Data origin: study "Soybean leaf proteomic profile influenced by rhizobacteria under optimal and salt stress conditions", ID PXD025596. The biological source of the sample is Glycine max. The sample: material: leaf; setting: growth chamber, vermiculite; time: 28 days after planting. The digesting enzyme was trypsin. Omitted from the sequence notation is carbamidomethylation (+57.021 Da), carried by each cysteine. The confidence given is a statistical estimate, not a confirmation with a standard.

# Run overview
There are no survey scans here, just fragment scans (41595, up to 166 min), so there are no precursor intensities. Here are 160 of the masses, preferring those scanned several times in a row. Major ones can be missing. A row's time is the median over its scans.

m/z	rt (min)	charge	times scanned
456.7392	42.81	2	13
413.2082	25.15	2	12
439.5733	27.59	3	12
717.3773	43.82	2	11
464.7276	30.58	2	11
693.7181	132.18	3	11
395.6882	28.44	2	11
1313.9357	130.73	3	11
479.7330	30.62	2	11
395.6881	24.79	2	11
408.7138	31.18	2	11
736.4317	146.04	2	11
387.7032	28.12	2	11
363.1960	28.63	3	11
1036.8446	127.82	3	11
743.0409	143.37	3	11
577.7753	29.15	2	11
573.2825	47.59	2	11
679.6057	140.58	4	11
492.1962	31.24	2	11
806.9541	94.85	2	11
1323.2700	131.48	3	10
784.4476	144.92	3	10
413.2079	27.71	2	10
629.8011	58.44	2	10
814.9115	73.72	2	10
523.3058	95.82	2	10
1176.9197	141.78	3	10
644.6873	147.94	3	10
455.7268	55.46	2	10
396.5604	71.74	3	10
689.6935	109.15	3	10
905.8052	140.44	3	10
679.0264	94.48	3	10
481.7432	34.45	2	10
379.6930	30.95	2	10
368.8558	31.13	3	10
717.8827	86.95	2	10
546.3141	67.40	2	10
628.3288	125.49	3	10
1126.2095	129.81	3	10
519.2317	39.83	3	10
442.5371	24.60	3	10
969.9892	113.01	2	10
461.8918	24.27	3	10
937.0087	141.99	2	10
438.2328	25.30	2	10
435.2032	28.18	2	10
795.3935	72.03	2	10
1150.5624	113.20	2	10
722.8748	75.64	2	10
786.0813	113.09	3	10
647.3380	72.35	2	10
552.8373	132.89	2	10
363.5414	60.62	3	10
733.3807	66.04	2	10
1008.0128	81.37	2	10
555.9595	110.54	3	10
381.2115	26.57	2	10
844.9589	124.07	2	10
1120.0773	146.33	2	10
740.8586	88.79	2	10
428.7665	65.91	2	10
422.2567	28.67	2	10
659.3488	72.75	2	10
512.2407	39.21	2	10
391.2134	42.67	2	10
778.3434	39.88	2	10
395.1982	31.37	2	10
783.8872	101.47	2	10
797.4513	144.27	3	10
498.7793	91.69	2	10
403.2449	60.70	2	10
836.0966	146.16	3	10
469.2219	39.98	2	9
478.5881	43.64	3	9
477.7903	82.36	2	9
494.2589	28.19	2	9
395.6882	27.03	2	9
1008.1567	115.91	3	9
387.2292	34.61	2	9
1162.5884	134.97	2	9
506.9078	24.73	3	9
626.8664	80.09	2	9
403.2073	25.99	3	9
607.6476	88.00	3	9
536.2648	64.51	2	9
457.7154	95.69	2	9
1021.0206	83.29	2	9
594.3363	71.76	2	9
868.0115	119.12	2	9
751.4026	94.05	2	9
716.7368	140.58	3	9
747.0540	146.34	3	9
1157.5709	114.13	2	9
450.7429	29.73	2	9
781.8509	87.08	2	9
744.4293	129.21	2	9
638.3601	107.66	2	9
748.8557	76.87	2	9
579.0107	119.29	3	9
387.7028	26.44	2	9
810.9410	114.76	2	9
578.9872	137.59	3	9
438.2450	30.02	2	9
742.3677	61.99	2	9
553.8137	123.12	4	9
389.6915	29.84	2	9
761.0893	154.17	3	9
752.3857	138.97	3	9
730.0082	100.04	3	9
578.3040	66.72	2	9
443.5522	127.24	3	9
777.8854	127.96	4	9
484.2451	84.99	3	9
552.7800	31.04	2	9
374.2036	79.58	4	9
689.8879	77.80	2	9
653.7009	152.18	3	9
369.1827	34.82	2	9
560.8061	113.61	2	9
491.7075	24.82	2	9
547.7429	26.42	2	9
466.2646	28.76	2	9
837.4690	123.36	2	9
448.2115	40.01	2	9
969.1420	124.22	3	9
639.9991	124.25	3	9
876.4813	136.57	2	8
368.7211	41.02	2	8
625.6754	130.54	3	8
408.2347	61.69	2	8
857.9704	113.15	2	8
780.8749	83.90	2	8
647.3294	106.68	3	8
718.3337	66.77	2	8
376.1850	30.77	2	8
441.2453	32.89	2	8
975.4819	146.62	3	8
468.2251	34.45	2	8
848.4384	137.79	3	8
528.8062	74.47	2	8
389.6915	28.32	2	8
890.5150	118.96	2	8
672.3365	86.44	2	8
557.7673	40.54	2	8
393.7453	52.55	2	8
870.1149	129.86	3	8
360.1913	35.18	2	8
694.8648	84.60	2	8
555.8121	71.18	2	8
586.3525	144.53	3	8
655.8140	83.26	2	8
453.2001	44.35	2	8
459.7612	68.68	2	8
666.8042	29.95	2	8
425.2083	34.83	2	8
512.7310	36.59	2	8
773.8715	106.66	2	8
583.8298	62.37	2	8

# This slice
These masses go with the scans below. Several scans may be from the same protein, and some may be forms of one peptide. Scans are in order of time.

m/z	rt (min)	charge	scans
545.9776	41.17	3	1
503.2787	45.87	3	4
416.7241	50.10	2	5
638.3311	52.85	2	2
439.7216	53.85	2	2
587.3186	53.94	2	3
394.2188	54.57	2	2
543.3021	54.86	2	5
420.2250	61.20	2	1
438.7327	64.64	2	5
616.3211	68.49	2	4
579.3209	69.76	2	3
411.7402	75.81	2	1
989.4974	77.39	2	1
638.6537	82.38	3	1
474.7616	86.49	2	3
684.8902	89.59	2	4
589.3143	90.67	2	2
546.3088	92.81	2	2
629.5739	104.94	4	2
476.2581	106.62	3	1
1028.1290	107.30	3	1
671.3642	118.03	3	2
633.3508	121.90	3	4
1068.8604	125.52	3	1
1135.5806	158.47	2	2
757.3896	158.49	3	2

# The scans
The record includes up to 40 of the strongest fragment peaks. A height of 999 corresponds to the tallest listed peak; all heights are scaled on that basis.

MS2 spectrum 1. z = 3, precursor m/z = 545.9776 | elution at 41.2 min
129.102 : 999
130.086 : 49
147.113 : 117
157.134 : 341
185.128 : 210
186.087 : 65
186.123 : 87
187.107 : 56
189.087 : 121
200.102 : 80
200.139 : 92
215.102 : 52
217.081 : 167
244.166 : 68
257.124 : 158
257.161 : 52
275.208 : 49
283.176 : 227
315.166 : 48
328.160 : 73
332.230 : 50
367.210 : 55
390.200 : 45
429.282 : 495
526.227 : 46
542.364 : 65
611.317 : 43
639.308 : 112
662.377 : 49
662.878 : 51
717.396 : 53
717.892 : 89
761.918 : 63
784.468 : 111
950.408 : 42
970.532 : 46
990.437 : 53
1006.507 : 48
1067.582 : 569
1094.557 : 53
Candidate: IAQGAKPGEGGQLPGKK
Probability: 0.99
Peak annotations: 129.10 = y1-H2O, 130.09 = y1-NH3, 147.11 = y1, 157.13 = a2, 185.13 = b2, 186.09 = internal QG, 186.12 = internal GK, 200.10 = internal AQ, 200.14 = internal AK, 257.12 = internal AQG, 257.16 = internal GAK, 275.21 = y2, 283.18 = internal KPG, 328.16 = internal AQGA, 332.23 = y3, 429.28 = y4, 526.23 = internal PGEGGQ, 542.36 = y5, 662.38 = y14²⁺, 662.88 = y14²⁺ isotope, 717.40 = y15-H2O²⁺, 717.89 = y15-NH3²⁺, 761.92 = y16²⁺, 784.47 = y8, 970.53 = y10, 1067.58 = y11, 1094.56 = b12

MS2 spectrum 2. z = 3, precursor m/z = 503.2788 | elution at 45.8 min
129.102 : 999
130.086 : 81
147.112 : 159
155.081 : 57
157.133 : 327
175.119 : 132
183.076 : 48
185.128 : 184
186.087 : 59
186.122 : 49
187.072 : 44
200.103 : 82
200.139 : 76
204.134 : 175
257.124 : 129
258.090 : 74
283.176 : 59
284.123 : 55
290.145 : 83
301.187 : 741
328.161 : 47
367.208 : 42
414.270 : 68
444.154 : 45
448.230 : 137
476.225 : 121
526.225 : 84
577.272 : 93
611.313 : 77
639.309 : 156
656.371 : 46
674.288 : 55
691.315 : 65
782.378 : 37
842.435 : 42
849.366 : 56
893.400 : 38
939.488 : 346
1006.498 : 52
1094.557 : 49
Compared with scan 1, the neutral mass is about 128.10 Da lighter. The peaks in common include scan 1's b2, b12 and y1. Shifted by that mass: that scan's y3 to 204.13 (y2 here), y4 to 301.19 (y3 here), y5 to 414.27 (y4 here), y8 to 656.37 (y7 here), y10 to 842.44 (y9 here).
Candidate: IAQGAKPGEGGQLPGK
Probability: 0.99
Peak annotations: 129.10 = y1-H2O, 130.09 = y1-NH3, 147.11 = y1, 155.08 = internal PG, 157.13 = a2, 185.13 = b2, 186.09 = internal QG, 186.12 = y2-H2O, 187.07 = internal GE, 200.10 = internal AQ, 200.14 = internal AK, 204.13 = y2, 257.12 = internal AQG, 283.18 = y3-H2O, 284.12 = internal PGE, 301.19 = y3, 328.16 = internal AQGA, 414.27 = y4, 526.23 = internal PGEGGQ, 656.37 = y7, 842.44 = y9, 939.49 = y10, 1094.56 = b12

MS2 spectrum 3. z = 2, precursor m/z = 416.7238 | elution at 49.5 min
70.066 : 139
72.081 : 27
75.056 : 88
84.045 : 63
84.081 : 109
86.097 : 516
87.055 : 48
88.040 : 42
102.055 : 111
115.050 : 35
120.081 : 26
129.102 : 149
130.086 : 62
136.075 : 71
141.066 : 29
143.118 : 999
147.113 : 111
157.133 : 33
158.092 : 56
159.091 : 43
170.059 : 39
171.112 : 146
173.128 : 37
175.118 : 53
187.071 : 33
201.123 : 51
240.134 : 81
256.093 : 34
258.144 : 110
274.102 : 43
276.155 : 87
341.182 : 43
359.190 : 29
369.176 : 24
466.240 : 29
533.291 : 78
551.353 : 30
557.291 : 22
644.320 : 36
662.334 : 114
Candidate: GIEGSLEK
Probability: 0.95
Peak annotations: 84.05 = imm E-H2O, 84.08 = imm K-NH3, 86.10 = imm L/I, 102.06 = imm E, 129.10 = y1-H2O, 130.09 = y1-NH3, 143.12 = a2, 147.11 = y1, 171.11 = b2, 173.13 = internal SL-CO, 187.07 = internal EG, 201.12 = internal SL, 256.09 = internal EGS-H2O, 258.14 = y2-H2O, 274.10 = internal EGS, 276.16 = y2, 533.29 = y5, 557.29 = b6, 644.32 = y6-H2O, 662.33 = y6

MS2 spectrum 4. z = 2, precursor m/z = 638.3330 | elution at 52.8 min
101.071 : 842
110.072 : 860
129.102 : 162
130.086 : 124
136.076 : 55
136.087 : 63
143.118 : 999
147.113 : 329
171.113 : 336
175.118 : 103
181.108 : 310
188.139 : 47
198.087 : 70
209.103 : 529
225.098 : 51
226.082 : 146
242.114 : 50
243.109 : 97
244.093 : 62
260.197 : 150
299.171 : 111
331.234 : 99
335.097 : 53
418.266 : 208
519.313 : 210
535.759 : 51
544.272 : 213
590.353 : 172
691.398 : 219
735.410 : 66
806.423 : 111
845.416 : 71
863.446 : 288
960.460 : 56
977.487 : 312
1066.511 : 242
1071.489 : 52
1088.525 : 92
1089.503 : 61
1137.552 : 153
Candidate: GLQNGDTATSAIK
Probability: 0.99
Peak annotations: 101.07 = imm Q, 129.10 = y1-H2O, 130.09 = y1-NH3, 143.12 = a2, 147.11 = y1, 171.11 = b2, 243.11 = internal QN, 260.20 = y2, 299.17 = b3, 331.23 = y3, 418.27 = y4, 519.31 = y5, 544.27 = y11-H2O²⁺, 590.35 = y6, 691.40 = y7, 806.42 = y8, 863.45 = y9, 960.46 = y10-NH3, 977.49 = y10, 1088.53 = y11-NH3

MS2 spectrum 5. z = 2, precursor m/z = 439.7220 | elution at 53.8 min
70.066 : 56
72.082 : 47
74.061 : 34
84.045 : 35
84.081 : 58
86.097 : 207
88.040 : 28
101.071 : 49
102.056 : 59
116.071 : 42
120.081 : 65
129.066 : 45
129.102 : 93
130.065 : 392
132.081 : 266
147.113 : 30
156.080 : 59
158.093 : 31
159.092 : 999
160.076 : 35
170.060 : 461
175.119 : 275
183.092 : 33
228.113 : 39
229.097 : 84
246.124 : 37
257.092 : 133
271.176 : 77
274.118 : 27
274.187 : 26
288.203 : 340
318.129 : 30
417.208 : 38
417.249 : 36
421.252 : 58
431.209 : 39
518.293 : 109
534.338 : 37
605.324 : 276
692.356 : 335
Candidate: WSSTEIR
Probability: 0.99
Peak annotations: 74.06 = imm T, 84.05 = imm E-H2O, 86.10 = imm L/I, 102.06 = imm E, 158.09 = y1-NH3, 159.09 = imm W, 175.12 = y1, 246.12 = a2, 271.18 = y2-NH3, 274.12 = b2, 288.20 = y2, 318.13 = internal STE, 417.25 = y3, 431.21 = precursor-NH3²⁺, 518.29 = y4, 605.32 = y5, 692.36 = y6

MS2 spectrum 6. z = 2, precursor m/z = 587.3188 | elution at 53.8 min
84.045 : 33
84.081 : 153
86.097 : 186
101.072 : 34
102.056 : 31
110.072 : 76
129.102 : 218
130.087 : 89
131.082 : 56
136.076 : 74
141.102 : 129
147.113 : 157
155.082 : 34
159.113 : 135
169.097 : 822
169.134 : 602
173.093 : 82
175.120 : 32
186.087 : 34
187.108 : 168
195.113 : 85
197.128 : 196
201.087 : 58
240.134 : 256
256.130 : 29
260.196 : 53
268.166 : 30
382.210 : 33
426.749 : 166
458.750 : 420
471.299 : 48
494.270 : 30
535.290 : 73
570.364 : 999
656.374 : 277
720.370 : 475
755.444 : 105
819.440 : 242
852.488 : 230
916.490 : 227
Candidate: VSAPVGQM(ox)QLK
Probability: 0.99
Peak annotations: 84.05 = imm Q-NH3, 84.08 = imm K-NH3, 86.10 = imm L/I, 101.07 = imm Q, 129.10 = y1-H2O, 130.09 = y1-NH3, 147.11 = y1, 159.11 = a2, 169.10 = b2-H2O, 169.13 = internal PV-CO, 186.09 = internal GQ, 187.11 = b2, 197.13 = internal PV, 240.13 = b3-H2O, 256.13 = internal SAP, 260.20 = y2, 268.17 = internal APV, 382.21 = internal PVGQ, 426.75 = y8-CH4SO²⁺, 458.75 = y8²⁺, 494.27 = y9²⁺, 535.29 = y4, 656.37 = y6-CH4SO, 720.37 = y6, 755.44 = y7-CH4SO, 819.44 = y7, 852.49 = y8-CH4SO, 916.49 = y8

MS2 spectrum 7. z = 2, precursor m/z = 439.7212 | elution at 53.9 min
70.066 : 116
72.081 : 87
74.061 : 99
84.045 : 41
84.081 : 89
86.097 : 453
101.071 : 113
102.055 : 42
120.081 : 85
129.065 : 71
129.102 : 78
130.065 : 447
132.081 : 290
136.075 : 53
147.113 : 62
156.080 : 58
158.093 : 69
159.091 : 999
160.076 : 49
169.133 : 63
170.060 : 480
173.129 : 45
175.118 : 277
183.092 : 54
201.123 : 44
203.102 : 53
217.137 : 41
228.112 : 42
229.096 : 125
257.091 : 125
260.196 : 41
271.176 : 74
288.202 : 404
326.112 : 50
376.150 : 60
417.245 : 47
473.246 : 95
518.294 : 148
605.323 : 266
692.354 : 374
Same precursor as scan 5 and at about the same time. The peaks in common include that scan's y1, y2, y3, y4, y5 and y6.
Candidate: WSSTEIR
Probability: 0.99
Peak annotations: 74.06 = imm T, 84.05 = imm E-H2O, 86.10 = imm L/I, 102.06 = imm E, 158.09 = y1-NH3, 159.09 = imm W, 175.12 = y1, 271.18 = y2-NH3, 288.20 = y2, 417.25 = y3, 518.29 = y4, 605.32 = y5, 692.35 = y6

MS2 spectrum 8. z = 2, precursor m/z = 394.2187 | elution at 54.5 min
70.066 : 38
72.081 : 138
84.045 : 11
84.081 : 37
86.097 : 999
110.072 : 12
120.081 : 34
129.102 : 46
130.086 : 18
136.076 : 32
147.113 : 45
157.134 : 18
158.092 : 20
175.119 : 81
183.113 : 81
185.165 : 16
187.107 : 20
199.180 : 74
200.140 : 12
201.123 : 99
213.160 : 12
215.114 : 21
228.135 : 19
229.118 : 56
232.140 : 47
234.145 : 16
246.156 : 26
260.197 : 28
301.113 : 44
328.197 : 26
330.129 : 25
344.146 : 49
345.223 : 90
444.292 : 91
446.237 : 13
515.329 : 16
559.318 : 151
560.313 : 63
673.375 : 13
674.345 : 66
Candidate: LDDVIGR
Probability: 0.99
Peak annotations: 72.08 = imm V, 86.10 = imm L/I, 158.09 = y1-NH3, 175.12 = y1, 185.17 = internal VI-CO, 201.12 = a2, 213.16 = internal VI, 215.11 = y2-NH3, 229.12 = b2, 232.14 = y2, 328.20 = y3-NH3, 330.13 = internal DDV, 344.15 = b3, 345.22 = y3, 444.29 = y4, 559.32 = y5, 674.35 = y6

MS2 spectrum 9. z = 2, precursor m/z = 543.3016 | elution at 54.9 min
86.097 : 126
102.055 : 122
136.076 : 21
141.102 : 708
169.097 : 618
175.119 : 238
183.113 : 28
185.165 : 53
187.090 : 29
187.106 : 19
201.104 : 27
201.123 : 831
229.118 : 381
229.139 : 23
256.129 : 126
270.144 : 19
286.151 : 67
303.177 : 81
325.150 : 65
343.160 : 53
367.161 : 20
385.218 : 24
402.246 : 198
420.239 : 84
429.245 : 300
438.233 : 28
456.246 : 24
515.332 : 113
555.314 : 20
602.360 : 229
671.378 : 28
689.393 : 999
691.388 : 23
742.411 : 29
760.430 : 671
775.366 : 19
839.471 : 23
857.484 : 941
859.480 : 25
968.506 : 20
Candidate: VEPASSIVQR
Probability: 0.99
Peak annotations: 86.10 = imm L/I, 102.06 = imm E, 141.10 = internal PA-CO, 169.10 = internal PA, 175.12 = y1, 201.12 = a2, 229.12 = b2, 256.13 = internal PAS, 286.15 = y2-NH3, 303.18 = y2, 343.16 = internal PASS, 385.22 = y3-NH3, 402.25 = y3, 420.24 = y8-H2O²⁺, 429.25 = y8²⁺, 456.25 = internal PASSI, 515.33 = y4, 555.31 = internal PASSIV, 602.36 = y5, 671.38 = y6-H2O, 689.39 = y6, 760.43 = y7, 839.47 = y8-H2O, 857.48 = y8, 968.51 = y9-H2O

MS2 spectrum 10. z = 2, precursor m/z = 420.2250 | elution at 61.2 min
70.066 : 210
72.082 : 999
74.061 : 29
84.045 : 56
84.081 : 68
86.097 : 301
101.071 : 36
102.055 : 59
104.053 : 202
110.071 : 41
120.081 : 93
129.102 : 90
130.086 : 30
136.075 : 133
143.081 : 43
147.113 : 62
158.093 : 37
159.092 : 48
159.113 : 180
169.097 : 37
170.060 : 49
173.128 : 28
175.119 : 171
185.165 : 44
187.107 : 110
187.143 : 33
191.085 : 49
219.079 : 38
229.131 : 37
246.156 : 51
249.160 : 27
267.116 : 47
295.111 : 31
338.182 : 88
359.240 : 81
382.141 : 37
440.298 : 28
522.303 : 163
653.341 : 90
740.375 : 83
Candidate: VSMYIAR
Probability: 0.99
Peak annotations: 72.08 = imm V, 86.10 = imm L/I, 104.05 = imm M, 136.08 = imm Y, 158.09 = y1-NH3, 159.11 = a2, 169.10 = b2-H2O, 175.12 = y1, 187.11 = b2, 191.09 = internal SM-CO, 219.08 = internal SM, 229.13 = y2-NH3, 246.16 = y2, 267.12 = internal MY-CO, 295.11 = internal MY, 359.24 = y3, 382.14 = internal SMY, 522.30 = y4, 653.34 = y5, 740.38 = y6

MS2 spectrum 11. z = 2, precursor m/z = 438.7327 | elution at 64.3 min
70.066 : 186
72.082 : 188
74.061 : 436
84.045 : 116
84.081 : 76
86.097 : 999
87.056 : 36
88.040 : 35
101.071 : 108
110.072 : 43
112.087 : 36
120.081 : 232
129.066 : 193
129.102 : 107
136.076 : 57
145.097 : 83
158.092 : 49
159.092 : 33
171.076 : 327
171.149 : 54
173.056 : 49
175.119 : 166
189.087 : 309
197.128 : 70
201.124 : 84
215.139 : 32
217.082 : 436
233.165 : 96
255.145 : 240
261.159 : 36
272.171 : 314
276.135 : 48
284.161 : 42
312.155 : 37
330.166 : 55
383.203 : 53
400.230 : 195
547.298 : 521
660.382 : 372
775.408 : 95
Candidate: TDLFQPR
Probability: 0.99
Peak annotations: 70.07 = imm P, 74.06 = a1, 84.05 = imm Q-NH3, 86.10 = imm L/I, 88.04 = imm D, 101.07 = imm Q, 112.09 = imm R-NH3, 120.08 = imm F, 158.09 = y1-NH3, 175.12 = y1, 189.09 = a2, 217.08 = b2, 233.17 = internal LF-CO, 255.15 = y2-NH3, 261.16 = internal LF, 272.17 = y2, 276.14 = internal FQ, 312.16 = b3-H2O, 330.17 = b3, 383.20 = y3-NH3, 400.23 = y3, 547.30 = y4, 660.38 = y5, 775.41 = y6

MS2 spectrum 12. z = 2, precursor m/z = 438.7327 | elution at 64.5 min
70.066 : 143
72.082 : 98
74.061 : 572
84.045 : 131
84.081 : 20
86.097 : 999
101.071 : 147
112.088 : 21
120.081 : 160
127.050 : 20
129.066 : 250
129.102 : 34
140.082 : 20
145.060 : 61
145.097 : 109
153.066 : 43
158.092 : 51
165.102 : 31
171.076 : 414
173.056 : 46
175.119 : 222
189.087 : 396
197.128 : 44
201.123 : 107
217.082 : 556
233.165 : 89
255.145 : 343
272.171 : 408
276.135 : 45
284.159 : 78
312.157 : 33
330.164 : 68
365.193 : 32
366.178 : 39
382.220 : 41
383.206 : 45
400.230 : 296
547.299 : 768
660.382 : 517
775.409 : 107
The same precursor as scan 11 and at about the same time. Shared peaks include that scan's b2, b3, y1, y2, y3, y4, y5 and y6.
Candidate: TDLFQPR
Probability: 0.99
Peak annotations: 70.07 = imm P, 74.06 = a1, 84.05 = imm Q-NH3, 86.10 = imm L/I, 101.07 = imm Q, 112.09 = imm R-NH3, 120.08 = imm F, 158.09 = y1-NH3, 175.12 = y1, 189.09 = a2, 217.08 = b2, 255.15 = y2-NH3, 272.17 = y2, 276.14 = internal FQ, 312.16 = b3-H2O, 330.16 = b3, 382.22 = y3-H2O, 383.21 = y3-NH3, 400.23 = y3, 547.30 = y4, 660.38 = y5, 775.41 = y6

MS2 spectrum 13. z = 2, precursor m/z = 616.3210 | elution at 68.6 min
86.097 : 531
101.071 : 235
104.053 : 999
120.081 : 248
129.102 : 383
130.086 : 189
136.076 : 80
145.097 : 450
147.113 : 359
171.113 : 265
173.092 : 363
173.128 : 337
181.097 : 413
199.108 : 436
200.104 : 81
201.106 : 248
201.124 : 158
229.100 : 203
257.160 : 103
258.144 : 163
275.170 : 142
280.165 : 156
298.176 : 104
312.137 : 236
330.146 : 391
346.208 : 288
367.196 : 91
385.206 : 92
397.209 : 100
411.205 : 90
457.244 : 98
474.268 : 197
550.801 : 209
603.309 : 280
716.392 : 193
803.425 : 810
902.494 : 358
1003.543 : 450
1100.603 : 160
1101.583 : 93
Candidate: MPTVSIEQAQK
Probability: 0.99
Peak annotations: 86.10 = imm L/I, 101.07 = imm Q, 104.05 = imm M, 129.10 = y1-H2O, 130.09 = y1-NH3, 147.11 = y1, 171.11 = internal PT-CO, 173.13 = internal TV-CO, 181.10 = internal PT-H2O, 199.11 = internal PT, 200.10 = internal QA, 201.11 = a2, 201.12 = internal TV, 229.10 = b2, 257.16 = y2-H2O, 258.14 = y2-NH3, 275.17 = y2, 280.17 = internal PTV-H2O, 298.18 = internal PTV, 312.14 = b3-H2O, 330.15 = b3, 346.21 = y3, 385.21 = internal PTVS, 411.21 = b4-H2O, 457.24 = y4-NH3, 474.27 = y4, 550.80 = y10²⁺, 603.31 = y5, 716.39 = y6, 803.43 = y7, 902.49 = y8, 1003.54 = y9, 1100.60 = y10

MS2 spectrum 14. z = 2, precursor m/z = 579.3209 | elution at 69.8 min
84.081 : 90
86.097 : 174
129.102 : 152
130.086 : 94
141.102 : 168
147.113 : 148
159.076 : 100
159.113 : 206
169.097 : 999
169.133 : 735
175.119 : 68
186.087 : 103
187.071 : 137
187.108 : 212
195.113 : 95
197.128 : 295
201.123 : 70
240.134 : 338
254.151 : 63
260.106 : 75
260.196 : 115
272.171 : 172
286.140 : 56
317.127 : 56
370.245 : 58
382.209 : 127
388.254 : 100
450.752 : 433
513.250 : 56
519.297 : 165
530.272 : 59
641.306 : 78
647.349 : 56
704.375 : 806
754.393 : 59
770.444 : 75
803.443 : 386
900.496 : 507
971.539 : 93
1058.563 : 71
Relative to scan 6, the neutral mass is about 16.00 Da lighter. Recurring here: that scan's b2, y1 and y2. Shifted by that mass, divided by the ion's charge: that scan's y4 to 519.30, y6 to 704.38, y7 to 803.44, y8 to 900.50, y8²⁺ to 450.75.
Candidate: VSAPVGQMQLK
Probability: 0.99
Peak annotations: 84.08 = imm K-NH3, 86.10 = imm L/I, 129.10 = y1-H2O, 130.09 = y1-NH3, 147.11 = y1, 159.08 = internal SA, 159.11 = a2, 169.10 = b2-H2O, 169.13 = internal PV-CO, 186.09 = internal GQ, 187.11 = b2, 197.13 = internal PV, 240.13 = b3-H2O, 254.15 = internal PVG, 260.11 = internal QM, 260.20 = y2, 317.13 = internal GQM, 370.25 = y3-H2O, 382.21 = internal PVGQ, 388.25 = y3, 450.75 = y8²⁺, 513.25 = internal PVGQM, 519.30 = y4, 641.31 = internal PVGQMQ, 647.35 = y5, 704.38 = y6, 803.44 = y7, 900.50 = y8, 971.54 = y9, 1058.56 = y10

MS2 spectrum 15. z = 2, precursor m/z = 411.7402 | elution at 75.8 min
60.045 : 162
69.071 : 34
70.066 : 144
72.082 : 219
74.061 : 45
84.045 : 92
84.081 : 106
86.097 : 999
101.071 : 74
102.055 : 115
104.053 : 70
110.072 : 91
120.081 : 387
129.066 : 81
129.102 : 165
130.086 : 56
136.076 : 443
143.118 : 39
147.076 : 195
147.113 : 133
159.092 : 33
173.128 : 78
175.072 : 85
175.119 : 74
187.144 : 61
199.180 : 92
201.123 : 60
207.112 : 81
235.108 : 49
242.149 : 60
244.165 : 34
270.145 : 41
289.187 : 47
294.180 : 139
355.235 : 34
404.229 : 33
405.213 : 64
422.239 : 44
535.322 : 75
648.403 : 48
Candidate: SSLIQFK
Probability: 0.99
Peak annotations: 60.05 = a1, 84.05 = imm Q-NH3, 84.08 = imm K-NH3, 86.10 = imm L/I, 101.07 = imm Q, 120.08 = imm F, 129.10 = y1-H2O, 130.09 = y1-NH3, 147.08 = a2, 147.11 = y1, 173.13 = internal SL-CO, 175.07 = b2, 201.12 = internal SL, 242.15 = internal IQ, 270.15 = b3-H2O, 294.18 = y2, 355.24 = internal LIQ, 404.23 = y3-H2O, 405.21 = y3-NH3, 422.24 = y3, 535.32 = y4, 648.40 = y5

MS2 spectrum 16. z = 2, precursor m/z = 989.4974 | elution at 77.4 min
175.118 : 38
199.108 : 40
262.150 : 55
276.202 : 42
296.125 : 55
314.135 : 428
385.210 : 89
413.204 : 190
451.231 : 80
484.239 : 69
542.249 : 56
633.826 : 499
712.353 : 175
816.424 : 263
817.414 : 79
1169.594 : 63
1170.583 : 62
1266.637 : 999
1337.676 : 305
Candidate: LDPTDVAPPQQPLNTESR
Probability: 0.90
Peak annotations: 175.12 = y1, 199.11 = internal PT, 262.15 = y2, 296.13 = internal DPT-H2O, 314.14 = internal DPT, 413.20 = internal PTDV, 451.23 = internal PPQQ, 484.24 = internal PTDVA, 542.25 = b5, 633.83 = y11²⁺, 712.35 = b7, 816.42 = y7, 1169.59 = y10, 1266.64 = y11, 1337.68 = y12

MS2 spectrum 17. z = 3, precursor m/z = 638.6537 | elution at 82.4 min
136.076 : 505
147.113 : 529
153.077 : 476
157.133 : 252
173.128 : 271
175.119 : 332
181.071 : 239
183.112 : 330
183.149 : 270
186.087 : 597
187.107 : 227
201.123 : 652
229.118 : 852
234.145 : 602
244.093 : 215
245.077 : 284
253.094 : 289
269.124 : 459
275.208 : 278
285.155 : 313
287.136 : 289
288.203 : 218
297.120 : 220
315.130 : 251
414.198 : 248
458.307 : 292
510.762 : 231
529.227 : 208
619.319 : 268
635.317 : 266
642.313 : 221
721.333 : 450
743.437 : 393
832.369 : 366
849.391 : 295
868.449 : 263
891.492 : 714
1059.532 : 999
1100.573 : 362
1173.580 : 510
Candidate: LDVENAVNPLQSDEDKK
Probability: 0.99
Peak annotations: 147.11 = y1, 187.11 = y3-NH3²⁺, 201.12 = a2, 229.12 = b2, 275.21 = y2, 285.16 = internal NAV, 297.12 = internal ENA-H2O, 315.13 = internal ENA, 414.20 = internal VENA, 642.31 = b6, 721.33 = y6, 832.37 = y7-NH3, 849.39 = y7, 1059.53 = y9, 1173.58 = y10

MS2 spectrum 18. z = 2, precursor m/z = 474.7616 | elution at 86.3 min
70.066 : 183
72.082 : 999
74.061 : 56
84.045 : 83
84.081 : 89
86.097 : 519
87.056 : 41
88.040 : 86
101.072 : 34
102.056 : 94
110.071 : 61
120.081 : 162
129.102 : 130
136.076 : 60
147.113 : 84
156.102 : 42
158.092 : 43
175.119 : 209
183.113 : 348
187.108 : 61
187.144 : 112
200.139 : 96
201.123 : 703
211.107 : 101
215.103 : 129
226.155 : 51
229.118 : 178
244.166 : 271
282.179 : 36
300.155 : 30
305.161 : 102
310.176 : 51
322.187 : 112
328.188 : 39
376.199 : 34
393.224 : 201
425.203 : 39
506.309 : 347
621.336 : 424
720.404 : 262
Candidate: EVVDLAFR
Probability: 0.99
Peak annotations: 72.08 = imm V, 84.05 = imm E-H2O, 86.10 = imm L/I, 88.04 = imm D, 102.06 = a1, 120.08 = imm F, 158.09 = y1-NH3, 175.12 = y1, 187.11 = internal VD-CO, 201.12 = a2, 211.11 = b2-H2O, 215.10 = internal VD, 229.12 = b2, 300.16 = internal DLA, 305.16 = y2-NH3, 310.18 = b3-H2O, 322.19 = y2, 328.19 = b3, 376.20 = y3-NH3, 393.22 = y3, 425.20 = b4-H2O, 506.31 = y4, 621.34 = y5, 720.40 = y6

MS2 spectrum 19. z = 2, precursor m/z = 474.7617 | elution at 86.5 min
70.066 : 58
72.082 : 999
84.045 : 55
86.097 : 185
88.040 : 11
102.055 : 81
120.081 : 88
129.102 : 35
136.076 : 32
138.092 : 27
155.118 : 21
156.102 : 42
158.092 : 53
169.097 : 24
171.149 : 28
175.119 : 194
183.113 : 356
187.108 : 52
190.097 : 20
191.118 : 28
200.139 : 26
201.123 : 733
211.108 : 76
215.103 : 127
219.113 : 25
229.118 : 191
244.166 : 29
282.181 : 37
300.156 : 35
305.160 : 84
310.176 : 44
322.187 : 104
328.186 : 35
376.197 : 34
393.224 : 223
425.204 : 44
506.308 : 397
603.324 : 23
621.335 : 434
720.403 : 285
Same precursor as scan 18 and at about the same time. Shared peaks include scan 18's b2, b3, y1, y2, y3, y4, y5 and y6.
Candidate: EVVDLAFR
Probability: 0.99
Peak annotations: 72.08 = imm V, 84.05 = imm E-H2O, 86.10 = imm L/I, 88.04 = imm D, 102.06 = a1, 120.08 = imm F, 158.09 = y1-NH3, 175.12 = y1, 187.11 = internal VD-CO, 191.12 = internal AF-CO, 201.12 = a2, 211.11 = b2-H2O, 215.10 = internal VD, 219.11 = internal AF, 229.12 = b2, 300.16 = internal DLA, 305.16 = y2-NH3, 310.18 = b3-H2O, 322.19 = y2, 328.19 = b3, 376.20 = y3-NH3, 393.22 = y3, 425.20 = b4-H2O, 506.31 = y4, 603.32 = y5-H2O, 621.34 = y5, 720.40 = y6

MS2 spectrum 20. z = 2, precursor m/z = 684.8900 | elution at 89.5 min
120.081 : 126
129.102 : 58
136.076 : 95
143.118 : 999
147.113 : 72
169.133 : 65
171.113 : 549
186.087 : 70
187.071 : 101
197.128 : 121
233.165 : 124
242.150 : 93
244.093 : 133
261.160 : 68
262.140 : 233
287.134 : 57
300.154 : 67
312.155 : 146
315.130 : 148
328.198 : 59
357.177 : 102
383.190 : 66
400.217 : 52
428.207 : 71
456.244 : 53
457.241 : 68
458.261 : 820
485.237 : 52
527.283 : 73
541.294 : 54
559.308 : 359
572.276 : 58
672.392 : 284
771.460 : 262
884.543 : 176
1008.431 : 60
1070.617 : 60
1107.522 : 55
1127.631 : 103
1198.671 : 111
Candidate: GIAGGELVITPVDK
Probability: 0.99
Peak annotations: 129.10 = y1-H2O, 143.12 = a2, 147.11 = y1, 169.13 = internal PV-CO, 171.11 = b2, 186.09 = internal AGG, 187.07 = internal GE, 197.13 = internal PV, 242.15 = b3, 244.09 = internal GGE, 262.14 = y2, 300.15 = internal GEL, 312.16 = internal PVD, 315.13 = internal AGGE, 357.18 = internal GGEL, 457.24 = a6, 458.26 = y4, 485.24 = b6, 541.29 = y5-H2O, 559.31 = y5, 672.39 = y6, 771.46 = y7, 884.54 = y8, 1070.62 = y10, 1127.63 = y11, 1198.67 = y12

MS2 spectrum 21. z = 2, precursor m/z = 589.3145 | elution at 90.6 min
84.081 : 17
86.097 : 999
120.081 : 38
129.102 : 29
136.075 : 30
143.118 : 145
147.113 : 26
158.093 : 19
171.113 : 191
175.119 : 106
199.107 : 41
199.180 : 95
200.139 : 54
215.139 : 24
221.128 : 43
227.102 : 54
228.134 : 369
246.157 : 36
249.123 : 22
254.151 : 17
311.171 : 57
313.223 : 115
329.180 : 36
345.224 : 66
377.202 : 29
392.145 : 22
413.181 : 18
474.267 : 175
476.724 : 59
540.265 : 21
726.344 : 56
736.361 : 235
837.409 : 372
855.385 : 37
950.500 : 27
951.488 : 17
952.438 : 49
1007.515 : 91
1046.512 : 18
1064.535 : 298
Candidate: IGGLTFDEVAR
Probability: 0.99
Peak annotations: 86.10 = imm L/I, 120.08 = imm F, 143.12 = a2, 158.09 = y1-NH3, 171.11 = b2, 175.12 = y1, 200.14 = a3, 215.14 = internal LT, 221.13 = internal TF-CO, 228.13 = b3, 246.16 = y2, 249.12 = internal TF, 329.18 = internal GGLT, 345.22 = y3, 392.15 = internal FDE, 474.27 = y4, 736.36 = y6, 837.41 = y7, 950.50 = y8, 1007.52 = y9, 1064.54 = y10
Further peaks fit a co-eluting peptide: LLPEWYTEK (2+), giving 147.11 = y1, 377.20 = y3, 540.27 = y4, 726.34 = y5, 855.39 = y6, 952.44 = y7

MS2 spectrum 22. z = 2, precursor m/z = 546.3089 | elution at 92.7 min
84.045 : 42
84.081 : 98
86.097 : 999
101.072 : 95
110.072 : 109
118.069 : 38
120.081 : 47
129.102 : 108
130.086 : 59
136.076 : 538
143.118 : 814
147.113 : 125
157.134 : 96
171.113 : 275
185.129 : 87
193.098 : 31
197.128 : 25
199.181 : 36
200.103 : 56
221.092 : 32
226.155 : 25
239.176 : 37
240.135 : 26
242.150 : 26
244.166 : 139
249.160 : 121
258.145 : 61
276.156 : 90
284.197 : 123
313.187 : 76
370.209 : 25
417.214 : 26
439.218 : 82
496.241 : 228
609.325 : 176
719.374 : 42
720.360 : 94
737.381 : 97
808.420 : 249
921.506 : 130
Candidate: GILAQLGYEK
Probability: 0.99
Peak annotations: 84.05 = imm E-H2O, 84.08 = imm K-NH3, 86.10 = imm L/I, 101.07 = imm Q, 129.10 = y1-H2O, 130.09 = y1-NH3, 136.08 = imm Y, 143.12 = a2, 147.11 = y1, 157.13 = internal LA-CO, 171.11 = b2, 185.13 = internal LA, 193.10 = internal GY-CO, 200.10 = internal AQ, 221.09 = internal GY, 242.15 = internal QL, 258.15 = y2-H2O, 276.16 = y2, 284.20 = b3, 313.19 = internal LAQ, 370.21 = internal AQLG, 439.22 = y3, 496.24 = y4, 609.33 = y5, 719.37 = y6-H2O, 720.36 = y6-NH3, 737.38 = y6, 808.42 = y7, 921.51 = y8

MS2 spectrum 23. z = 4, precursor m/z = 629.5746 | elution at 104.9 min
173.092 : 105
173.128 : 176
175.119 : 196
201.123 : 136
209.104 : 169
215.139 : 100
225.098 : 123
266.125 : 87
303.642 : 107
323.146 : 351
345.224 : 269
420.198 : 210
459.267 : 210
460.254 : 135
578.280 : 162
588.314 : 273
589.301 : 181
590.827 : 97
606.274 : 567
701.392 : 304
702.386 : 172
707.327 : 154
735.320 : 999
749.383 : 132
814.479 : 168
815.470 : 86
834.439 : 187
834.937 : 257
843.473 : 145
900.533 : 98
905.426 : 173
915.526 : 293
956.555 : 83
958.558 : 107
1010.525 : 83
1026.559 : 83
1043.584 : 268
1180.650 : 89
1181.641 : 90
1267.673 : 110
Candidate: HAGGPWELGLTESHQTLIENGLR
Probability: 0.99
Peak annotations: 175.12 = y1, 209.10 = b2, 215.14 = internal LT, 225.10 = internal SH, 266.13 = b3, 303.64 = b6²⁺, 323.15 = b4, 345.22 = y3, 420.20 = b5, 459.27 = y4, 578.28 = a6, 588.31 = y5, 590.83 = y10²⁺, 606.27 = b6, 701.39 = y6, 707.33 = a7, 735.32 = b7, 749.38 = y13²⁺, 814.48 = y7, 834.44 = y15²⁺, 834.94 = y15²⁺ isotope, 905.43 = b9, 915.53 = y8, 1026.56 = y9-NH3, 1043.58 = y9, 1180.65 = y10, 1267.67 = y11

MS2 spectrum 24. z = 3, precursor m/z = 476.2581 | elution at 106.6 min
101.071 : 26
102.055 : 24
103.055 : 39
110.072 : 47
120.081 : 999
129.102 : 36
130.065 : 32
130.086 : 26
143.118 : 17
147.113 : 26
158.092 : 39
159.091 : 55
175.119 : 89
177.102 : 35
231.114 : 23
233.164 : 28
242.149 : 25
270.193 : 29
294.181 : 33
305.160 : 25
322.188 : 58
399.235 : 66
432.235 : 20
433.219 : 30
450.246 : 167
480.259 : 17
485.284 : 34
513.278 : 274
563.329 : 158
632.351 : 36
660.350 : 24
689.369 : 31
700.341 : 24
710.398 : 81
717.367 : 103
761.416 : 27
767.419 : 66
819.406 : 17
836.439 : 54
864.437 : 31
Candidate: RLENFGFIQFR
Probability: 0.99
Peak annotations: 101.07 = imm Q, 102.06 = imm E, 120.08 = imm F, 158.09 = y1-NH3, 175.12 = y1, 242.15 = internal IQ, 270.19 = b2, 305.16 = y2-NH3, 322.19 = y2, 399.24 = b3, 432.24 = y3-H2O, 433.22 = y3-NH3, 450.25 = y3, 480.26 = b8-H2O²⁺, 485.28 = a4, 513.28 = b4, 563.33 = y4, 632.35 = a5, 660.35 = b5, 689.37 = a6, 700.34 = b6-NH3, 710.40 = y5, 717.37 = b6, 767.42 = y6, 836.44 = a7, 864.44 = b7

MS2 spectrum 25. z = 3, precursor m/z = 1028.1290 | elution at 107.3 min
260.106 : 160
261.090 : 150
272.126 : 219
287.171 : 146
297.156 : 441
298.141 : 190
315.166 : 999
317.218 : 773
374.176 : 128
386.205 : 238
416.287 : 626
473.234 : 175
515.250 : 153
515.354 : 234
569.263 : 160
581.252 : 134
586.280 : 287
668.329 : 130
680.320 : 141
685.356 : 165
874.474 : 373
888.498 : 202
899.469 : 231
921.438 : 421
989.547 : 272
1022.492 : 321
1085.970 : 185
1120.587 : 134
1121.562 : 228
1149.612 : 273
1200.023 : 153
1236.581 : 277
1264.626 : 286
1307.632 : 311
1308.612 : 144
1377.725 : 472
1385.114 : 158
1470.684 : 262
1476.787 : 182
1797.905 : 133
Candidate: NSLAEAVVEGAGDHCCEYMTGGCVVVLGK
Probability: 0.90
Peak annotations: 272.13 = internal AEA, 287.17 = a3, 297.16 = b3-H2O, 298.14 = b3-NH3, 315.17 = b3, 317.22 = y3, 386.21 = b4, 416.29 = y4, 515.25 = b5, 515.35 = y5, 569.26 = b6-NH3, 586.28 = b6, 668.33 = b7-NH3, 685.36 = b7, 888.50 = y9, 989.55 = y10, 1120.59 = y11
Further peaks fit a co-eluting peptide: VCPSHVLDFQPGEAFVVR (2+), giving 260.11 = b2, 581.25 = b5, 680.32 = b6, 874.47 = y8, 1149.61 = y10, 1264.63 = y11, 1377.73 = y12, 1476.79 = y13

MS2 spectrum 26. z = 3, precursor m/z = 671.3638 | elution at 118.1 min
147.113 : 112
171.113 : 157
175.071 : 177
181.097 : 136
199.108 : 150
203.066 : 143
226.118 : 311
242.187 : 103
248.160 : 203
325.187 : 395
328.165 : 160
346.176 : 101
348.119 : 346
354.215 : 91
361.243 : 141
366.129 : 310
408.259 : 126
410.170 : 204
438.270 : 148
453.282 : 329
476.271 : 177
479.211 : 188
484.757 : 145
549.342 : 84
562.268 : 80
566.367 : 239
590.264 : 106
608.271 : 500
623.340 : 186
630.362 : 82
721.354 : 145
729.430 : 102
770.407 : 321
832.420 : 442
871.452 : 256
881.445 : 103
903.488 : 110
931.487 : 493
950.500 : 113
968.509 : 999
Candidate: DSYLKPQVLPTFFDITK
Probability: 0.99
Peak annotations: 147.11 = y1, 171.11 = internal PT-CO, 175.07 = a2, 181.10 = internal PT-H2O, 199.11 = internal PT, 203.07 = b2, 226.12 = internal PQ, 242.19 = internal LK, 248.16 = y2, 325.19 = internal PQV, 328.17 = internal PTF-H2O, 346.18 = internal PTF, 348.12 = b3-H2O, 354.22 = internal KPQ, 361.24 = y3, 366.13 = b3, 410.17 = internal FFD, 438.27 = internal PQVL, 453.28 = internal KPQV, 476.27 = y4, 479.21 = b4, 484.76 = y8²⁺, 608.27 = internal PTFFD, 623.34 = y5, 721.35 = internal PTFFDI, 770.41 = y6, 832.42 = b7, 871.45 = y7, 903.49 = a8, 931.49 = b8, 950.50 = y8-H2O, 968.51 = y8

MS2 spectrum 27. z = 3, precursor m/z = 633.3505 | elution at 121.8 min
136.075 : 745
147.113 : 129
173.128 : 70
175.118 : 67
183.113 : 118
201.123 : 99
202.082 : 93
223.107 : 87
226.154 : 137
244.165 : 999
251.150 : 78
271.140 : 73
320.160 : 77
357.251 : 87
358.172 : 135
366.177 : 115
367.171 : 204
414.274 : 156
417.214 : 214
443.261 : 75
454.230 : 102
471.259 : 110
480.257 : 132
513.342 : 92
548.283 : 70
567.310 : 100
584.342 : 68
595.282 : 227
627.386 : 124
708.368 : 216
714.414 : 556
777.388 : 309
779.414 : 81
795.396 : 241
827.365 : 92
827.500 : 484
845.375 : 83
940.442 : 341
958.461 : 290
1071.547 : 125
Candidate: TQHLDLSYILSNVGLPK
Probability: 0.99
Peak annotations: 136.08 = imm Y, 147.11 = y1, 173.13 = internal LS-CO, 183.11 = internal LS-H2O, 201.12 = internal LS, 202.08 = internal SN, 226.15 = y2-H2O, 244.17 = y2, 251.15 = internal HL, 271.14 = internal NVG, 357.25 = y3, 358.17 = internal SNVG, 366.18 = internal HLD, 367.17 = b3, 414.27 = y4, 480.26 = b4, 513.34 = y5, 595.28 = b5, 627.39 = y6, 708.37 = b6, 714.41 = y7, 777.39 = b7-H2O, 795.40 = b7, 827.50 = y8, 940.44 = b8-H2O, 958.46 = b8, 1071.55 = b9

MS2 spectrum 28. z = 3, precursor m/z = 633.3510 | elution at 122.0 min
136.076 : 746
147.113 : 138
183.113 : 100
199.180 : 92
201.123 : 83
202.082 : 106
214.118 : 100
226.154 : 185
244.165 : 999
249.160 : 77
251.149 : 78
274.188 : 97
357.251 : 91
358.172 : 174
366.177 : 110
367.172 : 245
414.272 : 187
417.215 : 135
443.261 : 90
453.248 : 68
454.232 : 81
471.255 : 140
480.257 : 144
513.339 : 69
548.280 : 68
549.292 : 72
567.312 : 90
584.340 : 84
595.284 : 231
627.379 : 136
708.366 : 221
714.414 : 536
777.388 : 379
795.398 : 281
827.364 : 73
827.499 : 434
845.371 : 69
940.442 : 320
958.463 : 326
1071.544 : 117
Same precursor as scan 27 and at about the same time. The peaks in common include that scan's y1, y2, y3, y4, y5, y6, y7 and y8.
Candidate: TQHLDLSYILSNVGLPK
Probability: 0.99
Peak annotations: 136.08 = imm Y, 147.11 = y1, 183.11 = internal LS-H2O, 201.12 = internal LS, 202.08 = internal SN, 214.12 = internal NV, 226.15 = y2-H2O, 244.17 = y2, 251.15 = internal HL, 357.25 = y3, 358.17 = internal SNVG, 366.18 = internal HLD, 367.17 = b3, 414.27 = y4, 480.26 = b4, 513.34 = y5, 595.28 = b5, 627.38 = y6, 708.37 = b6, 714.41 = y7, 777.39 = b7-H2O, 795.40 = b7, 827.50 = y8, 958.46 = b8, 1071.54 = b9

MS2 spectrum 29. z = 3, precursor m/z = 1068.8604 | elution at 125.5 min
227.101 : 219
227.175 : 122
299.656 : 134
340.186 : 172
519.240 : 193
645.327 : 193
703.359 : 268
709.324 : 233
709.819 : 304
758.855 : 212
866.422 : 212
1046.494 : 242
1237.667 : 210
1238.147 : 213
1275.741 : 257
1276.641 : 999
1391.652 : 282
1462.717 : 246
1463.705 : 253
Candidate: NQEPHTNGPVLDDVLLADPEIAYAIENEK
Probability: 0.90
Peak annotations: 227.10 = internal EP, 227.18 = internal LL, 340.19 = internal PEI, 519.24 = y4, 645.33 = internal PEIAYA, 703.36 = y6, 709.32 = b13²⁺, 709.82 = b13²⁺ isotope, 758.86 = b14²⁺, 866.42 = y7, 1276.64 = y11, 1391.65 = y12, 1462.72 = y13

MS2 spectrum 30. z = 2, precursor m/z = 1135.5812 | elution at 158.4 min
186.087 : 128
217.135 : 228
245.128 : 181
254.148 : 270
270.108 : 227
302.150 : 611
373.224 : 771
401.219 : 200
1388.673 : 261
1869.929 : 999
Candidate: FPGVPGDLVNYFVYVAEEVR
Probability: 0.60
Peak annotations: 217.14 = a2, 245.13 = b2, 254.15 = internal PGV, 270.11 = internal PGD, 302.15 = b3, 373.22 = a4, 401.22 = b4, 1388.67 = y11, 1869.93 = y16

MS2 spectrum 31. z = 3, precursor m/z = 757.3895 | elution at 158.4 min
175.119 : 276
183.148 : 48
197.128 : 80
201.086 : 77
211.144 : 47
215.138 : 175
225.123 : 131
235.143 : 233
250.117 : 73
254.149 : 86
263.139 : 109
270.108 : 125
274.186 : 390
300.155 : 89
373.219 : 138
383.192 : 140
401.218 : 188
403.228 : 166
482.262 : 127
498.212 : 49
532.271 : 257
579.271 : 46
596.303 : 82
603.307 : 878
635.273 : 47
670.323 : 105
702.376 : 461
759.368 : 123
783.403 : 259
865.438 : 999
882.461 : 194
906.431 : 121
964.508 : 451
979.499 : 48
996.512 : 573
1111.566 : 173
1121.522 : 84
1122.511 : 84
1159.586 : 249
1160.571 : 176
Candidate: FPGVPGDLVNYFVYVAEEVR
Probability: 0.99
Peak annotations: 175.12 = y1, 197.13 = internal VP, 201.09 = internal AE, 235.14 = internal VY-CO, 254.15 = internal PGV, 263.14 = internal VY, 270.11 = internal PGD, 274.19 = y2, 300.16 = internal VAE, 373.22 = a4, 383.19 = internal PGDL, 401.22 = b4, 403.23 = y3, 482.26 = internal PGDLV, 532.27 = y4, 596.30 = internal PGDLVN, 603.31 = y5, 670.32 = b7, 702.38 = y6, 783.40 = b8, 865.44 = y7, 964.51 = y8, 996.51 = b10, 1111.57 = y9, 1159.59 = b11

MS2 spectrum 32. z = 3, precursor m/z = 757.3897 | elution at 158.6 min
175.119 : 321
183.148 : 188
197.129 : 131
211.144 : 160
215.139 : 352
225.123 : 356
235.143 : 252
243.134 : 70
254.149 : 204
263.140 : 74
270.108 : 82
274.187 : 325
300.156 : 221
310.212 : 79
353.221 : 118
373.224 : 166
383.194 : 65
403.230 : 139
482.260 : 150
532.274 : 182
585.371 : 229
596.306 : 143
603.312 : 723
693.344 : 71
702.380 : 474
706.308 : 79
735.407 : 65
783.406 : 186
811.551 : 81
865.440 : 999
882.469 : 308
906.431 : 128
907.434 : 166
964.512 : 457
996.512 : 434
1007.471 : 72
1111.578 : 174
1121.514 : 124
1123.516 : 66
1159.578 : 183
Same precursor as scan 31 and at about the same time. Shared peaks include scan 31's y2, y3, y4, y5, y6, y7, y8 and y9.
Candidate: FPGVPGDLVNYFVYVAEEVR
Probability: 0.99
Peak annotations: 175.12 = y1, 197.13 = internal VP, 235.14 = internal VY-CO, 254.15 = internal PGV, 263.14 = internal VY, 270.11 = internal PGD, 274.19 = y2, 383.19 = internal PGDL, 403.23 = y3, 482.26 = internal PGDLV, 532.27 = y4, 596.31 = internal PGDLVN, 603.31 = y5, 702.38 = y6, 783.41 = b8, 865.44 = y7, 882.47 = b9, 964.51 = y8, 996.51 = b10, 1111.58 = y9, 1159.58 = b11
Further peaks fit a co-eluting peptide: ELGVPIVMHDYLTGGFTANTSLAHYCR (4+), giving 243.13 = b2, 300.16 = b3, 706.31 = y5, 906.43 = y7, 1007.47 = y8, 1121.51 = y9

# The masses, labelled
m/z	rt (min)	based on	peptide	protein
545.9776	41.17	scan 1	IAQGAKPGEGGQLPGKK	glutamate synthase (ferredoxin) (I1N8S9)
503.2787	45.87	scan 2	IAQGAKPGEGGQLPGK	glutamate synthase (ferredoxin) (I1N8S9)
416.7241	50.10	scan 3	GIEGSLEK	glutamate synthase (ferredoxin) (I1N8S9)
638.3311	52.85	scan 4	GLQNGDTATSAIK	glutamate synthase (ferredoxin) (I1N8S9)
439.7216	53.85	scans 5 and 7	WSSTEIR	glutamate synthase (ferredoxin) (I1N8S9)
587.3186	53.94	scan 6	VSAPVGQM(ox)QLK	glutamate synthase (ferredoxin) (I1N8S9)
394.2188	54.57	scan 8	LDDVIGR	glutamate synthase (ferredoxin) (I1N8S9)
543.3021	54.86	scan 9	VEPASSIVQR	glutamate synthase (ferredoxin) (I1N8S9)
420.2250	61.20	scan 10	VSMYIAR	glutamate synthase (ferredoxin) (I1N8S9)
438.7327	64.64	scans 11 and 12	TDLFQPR	glutamate synthase (ferredoxin) (I1N8S9)
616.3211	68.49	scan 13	MPTVSIEQAQK	glutamate synthase (ferredoxin) (I1N8S9)
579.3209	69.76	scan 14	VSAPVGQMQLK	glutamate synthase (ferredoxin) (I1N8S9)
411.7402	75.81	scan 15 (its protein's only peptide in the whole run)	SSLIQFK	Protein LURP-one-related 15 (I1N351) (rests on one peptide)
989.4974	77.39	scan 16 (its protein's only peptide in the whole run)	LDPTDVAPPQQPLNTESR	GRAM domain-containing protein (I1K9P5) (rests on one peptide)
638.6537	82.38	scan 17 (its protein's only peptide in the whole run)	LDVENAVNPLQSDEDKK	superoxide dismutase (K7K772) (rests on one peptide)
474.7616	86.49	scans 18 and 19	EVVDLAFR	glutamate synthase (ferredoxin) (I1N8S9)
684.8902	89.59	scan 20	GIAGGELVITPVDK	glutamate synthase (ferredoxin) (I1N8S9)
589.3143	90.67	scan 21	IGGLTFDEVAR	glutamate synthase (ferredoxin) (I1N8S9)
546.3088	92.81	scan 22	GILAQLGYEK	glutamate synthase (ferredoxin) (I1N8S9)
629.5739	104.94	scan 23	HAGGPWELGLTESHQTLIENGLR	glutamate synthase (ferredoxin) (I1N8S9)
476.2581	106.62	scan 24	RLENFGFIQFR	glutamate synthase (ferredoxin) (I1N8S9)
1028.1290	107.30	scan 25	NSLAEAVVEGAGDHCCEYMTGGCVVVLGK	glutamate synthase (ferredoxin) (I1N8S9)
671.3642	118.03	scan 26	DSYLKPQVLPTFFDITK	glutamate synthase (ferredoxin) (I1N8S9)
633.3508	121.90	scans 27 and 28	TQHLDLSYILSNVGLPK	glutamate synthase (ferredoxin) (I1N8S9)
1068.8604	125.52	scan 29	NQEPHTNGPVLDDVLLADPEIAYAIENEK	glutamate synthase (ferredoxin) (I1N8S9)
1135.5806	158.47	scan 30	FPGVPGDLVNYFVYVAEEVR (uncertain)	glutamate synthase (ferredoxin) (I1N8S9), if the peptide is right
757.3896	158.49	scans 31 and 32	FPGVPGDLVNYFVYVAEEVR	glutamate synthase (ferredoxin) (I1N8S9)

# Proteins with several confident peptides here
- Scans 1, 2, 3, 4, 5, 6, 7, 8, 9, 10, 11, 12, 13, 14, 18, 19, 20, 21, 22, 23, 24, 25, 26, 27, 28, 29, 31 and 32: 22 peptides of glutamate synthase (ferredoxin) (LOC548016, I1N8S9). These scans cover residues 667-691, 802-812, 851-858, 864-874, 891-901, 962-971, 1032-1044, 1068-1091, 1176-1198, 1264-1307, 1314-1366, 1437-1450, 1488-1516 and 1553-1563 of its 1581 residues. Scan 30 may belong here too.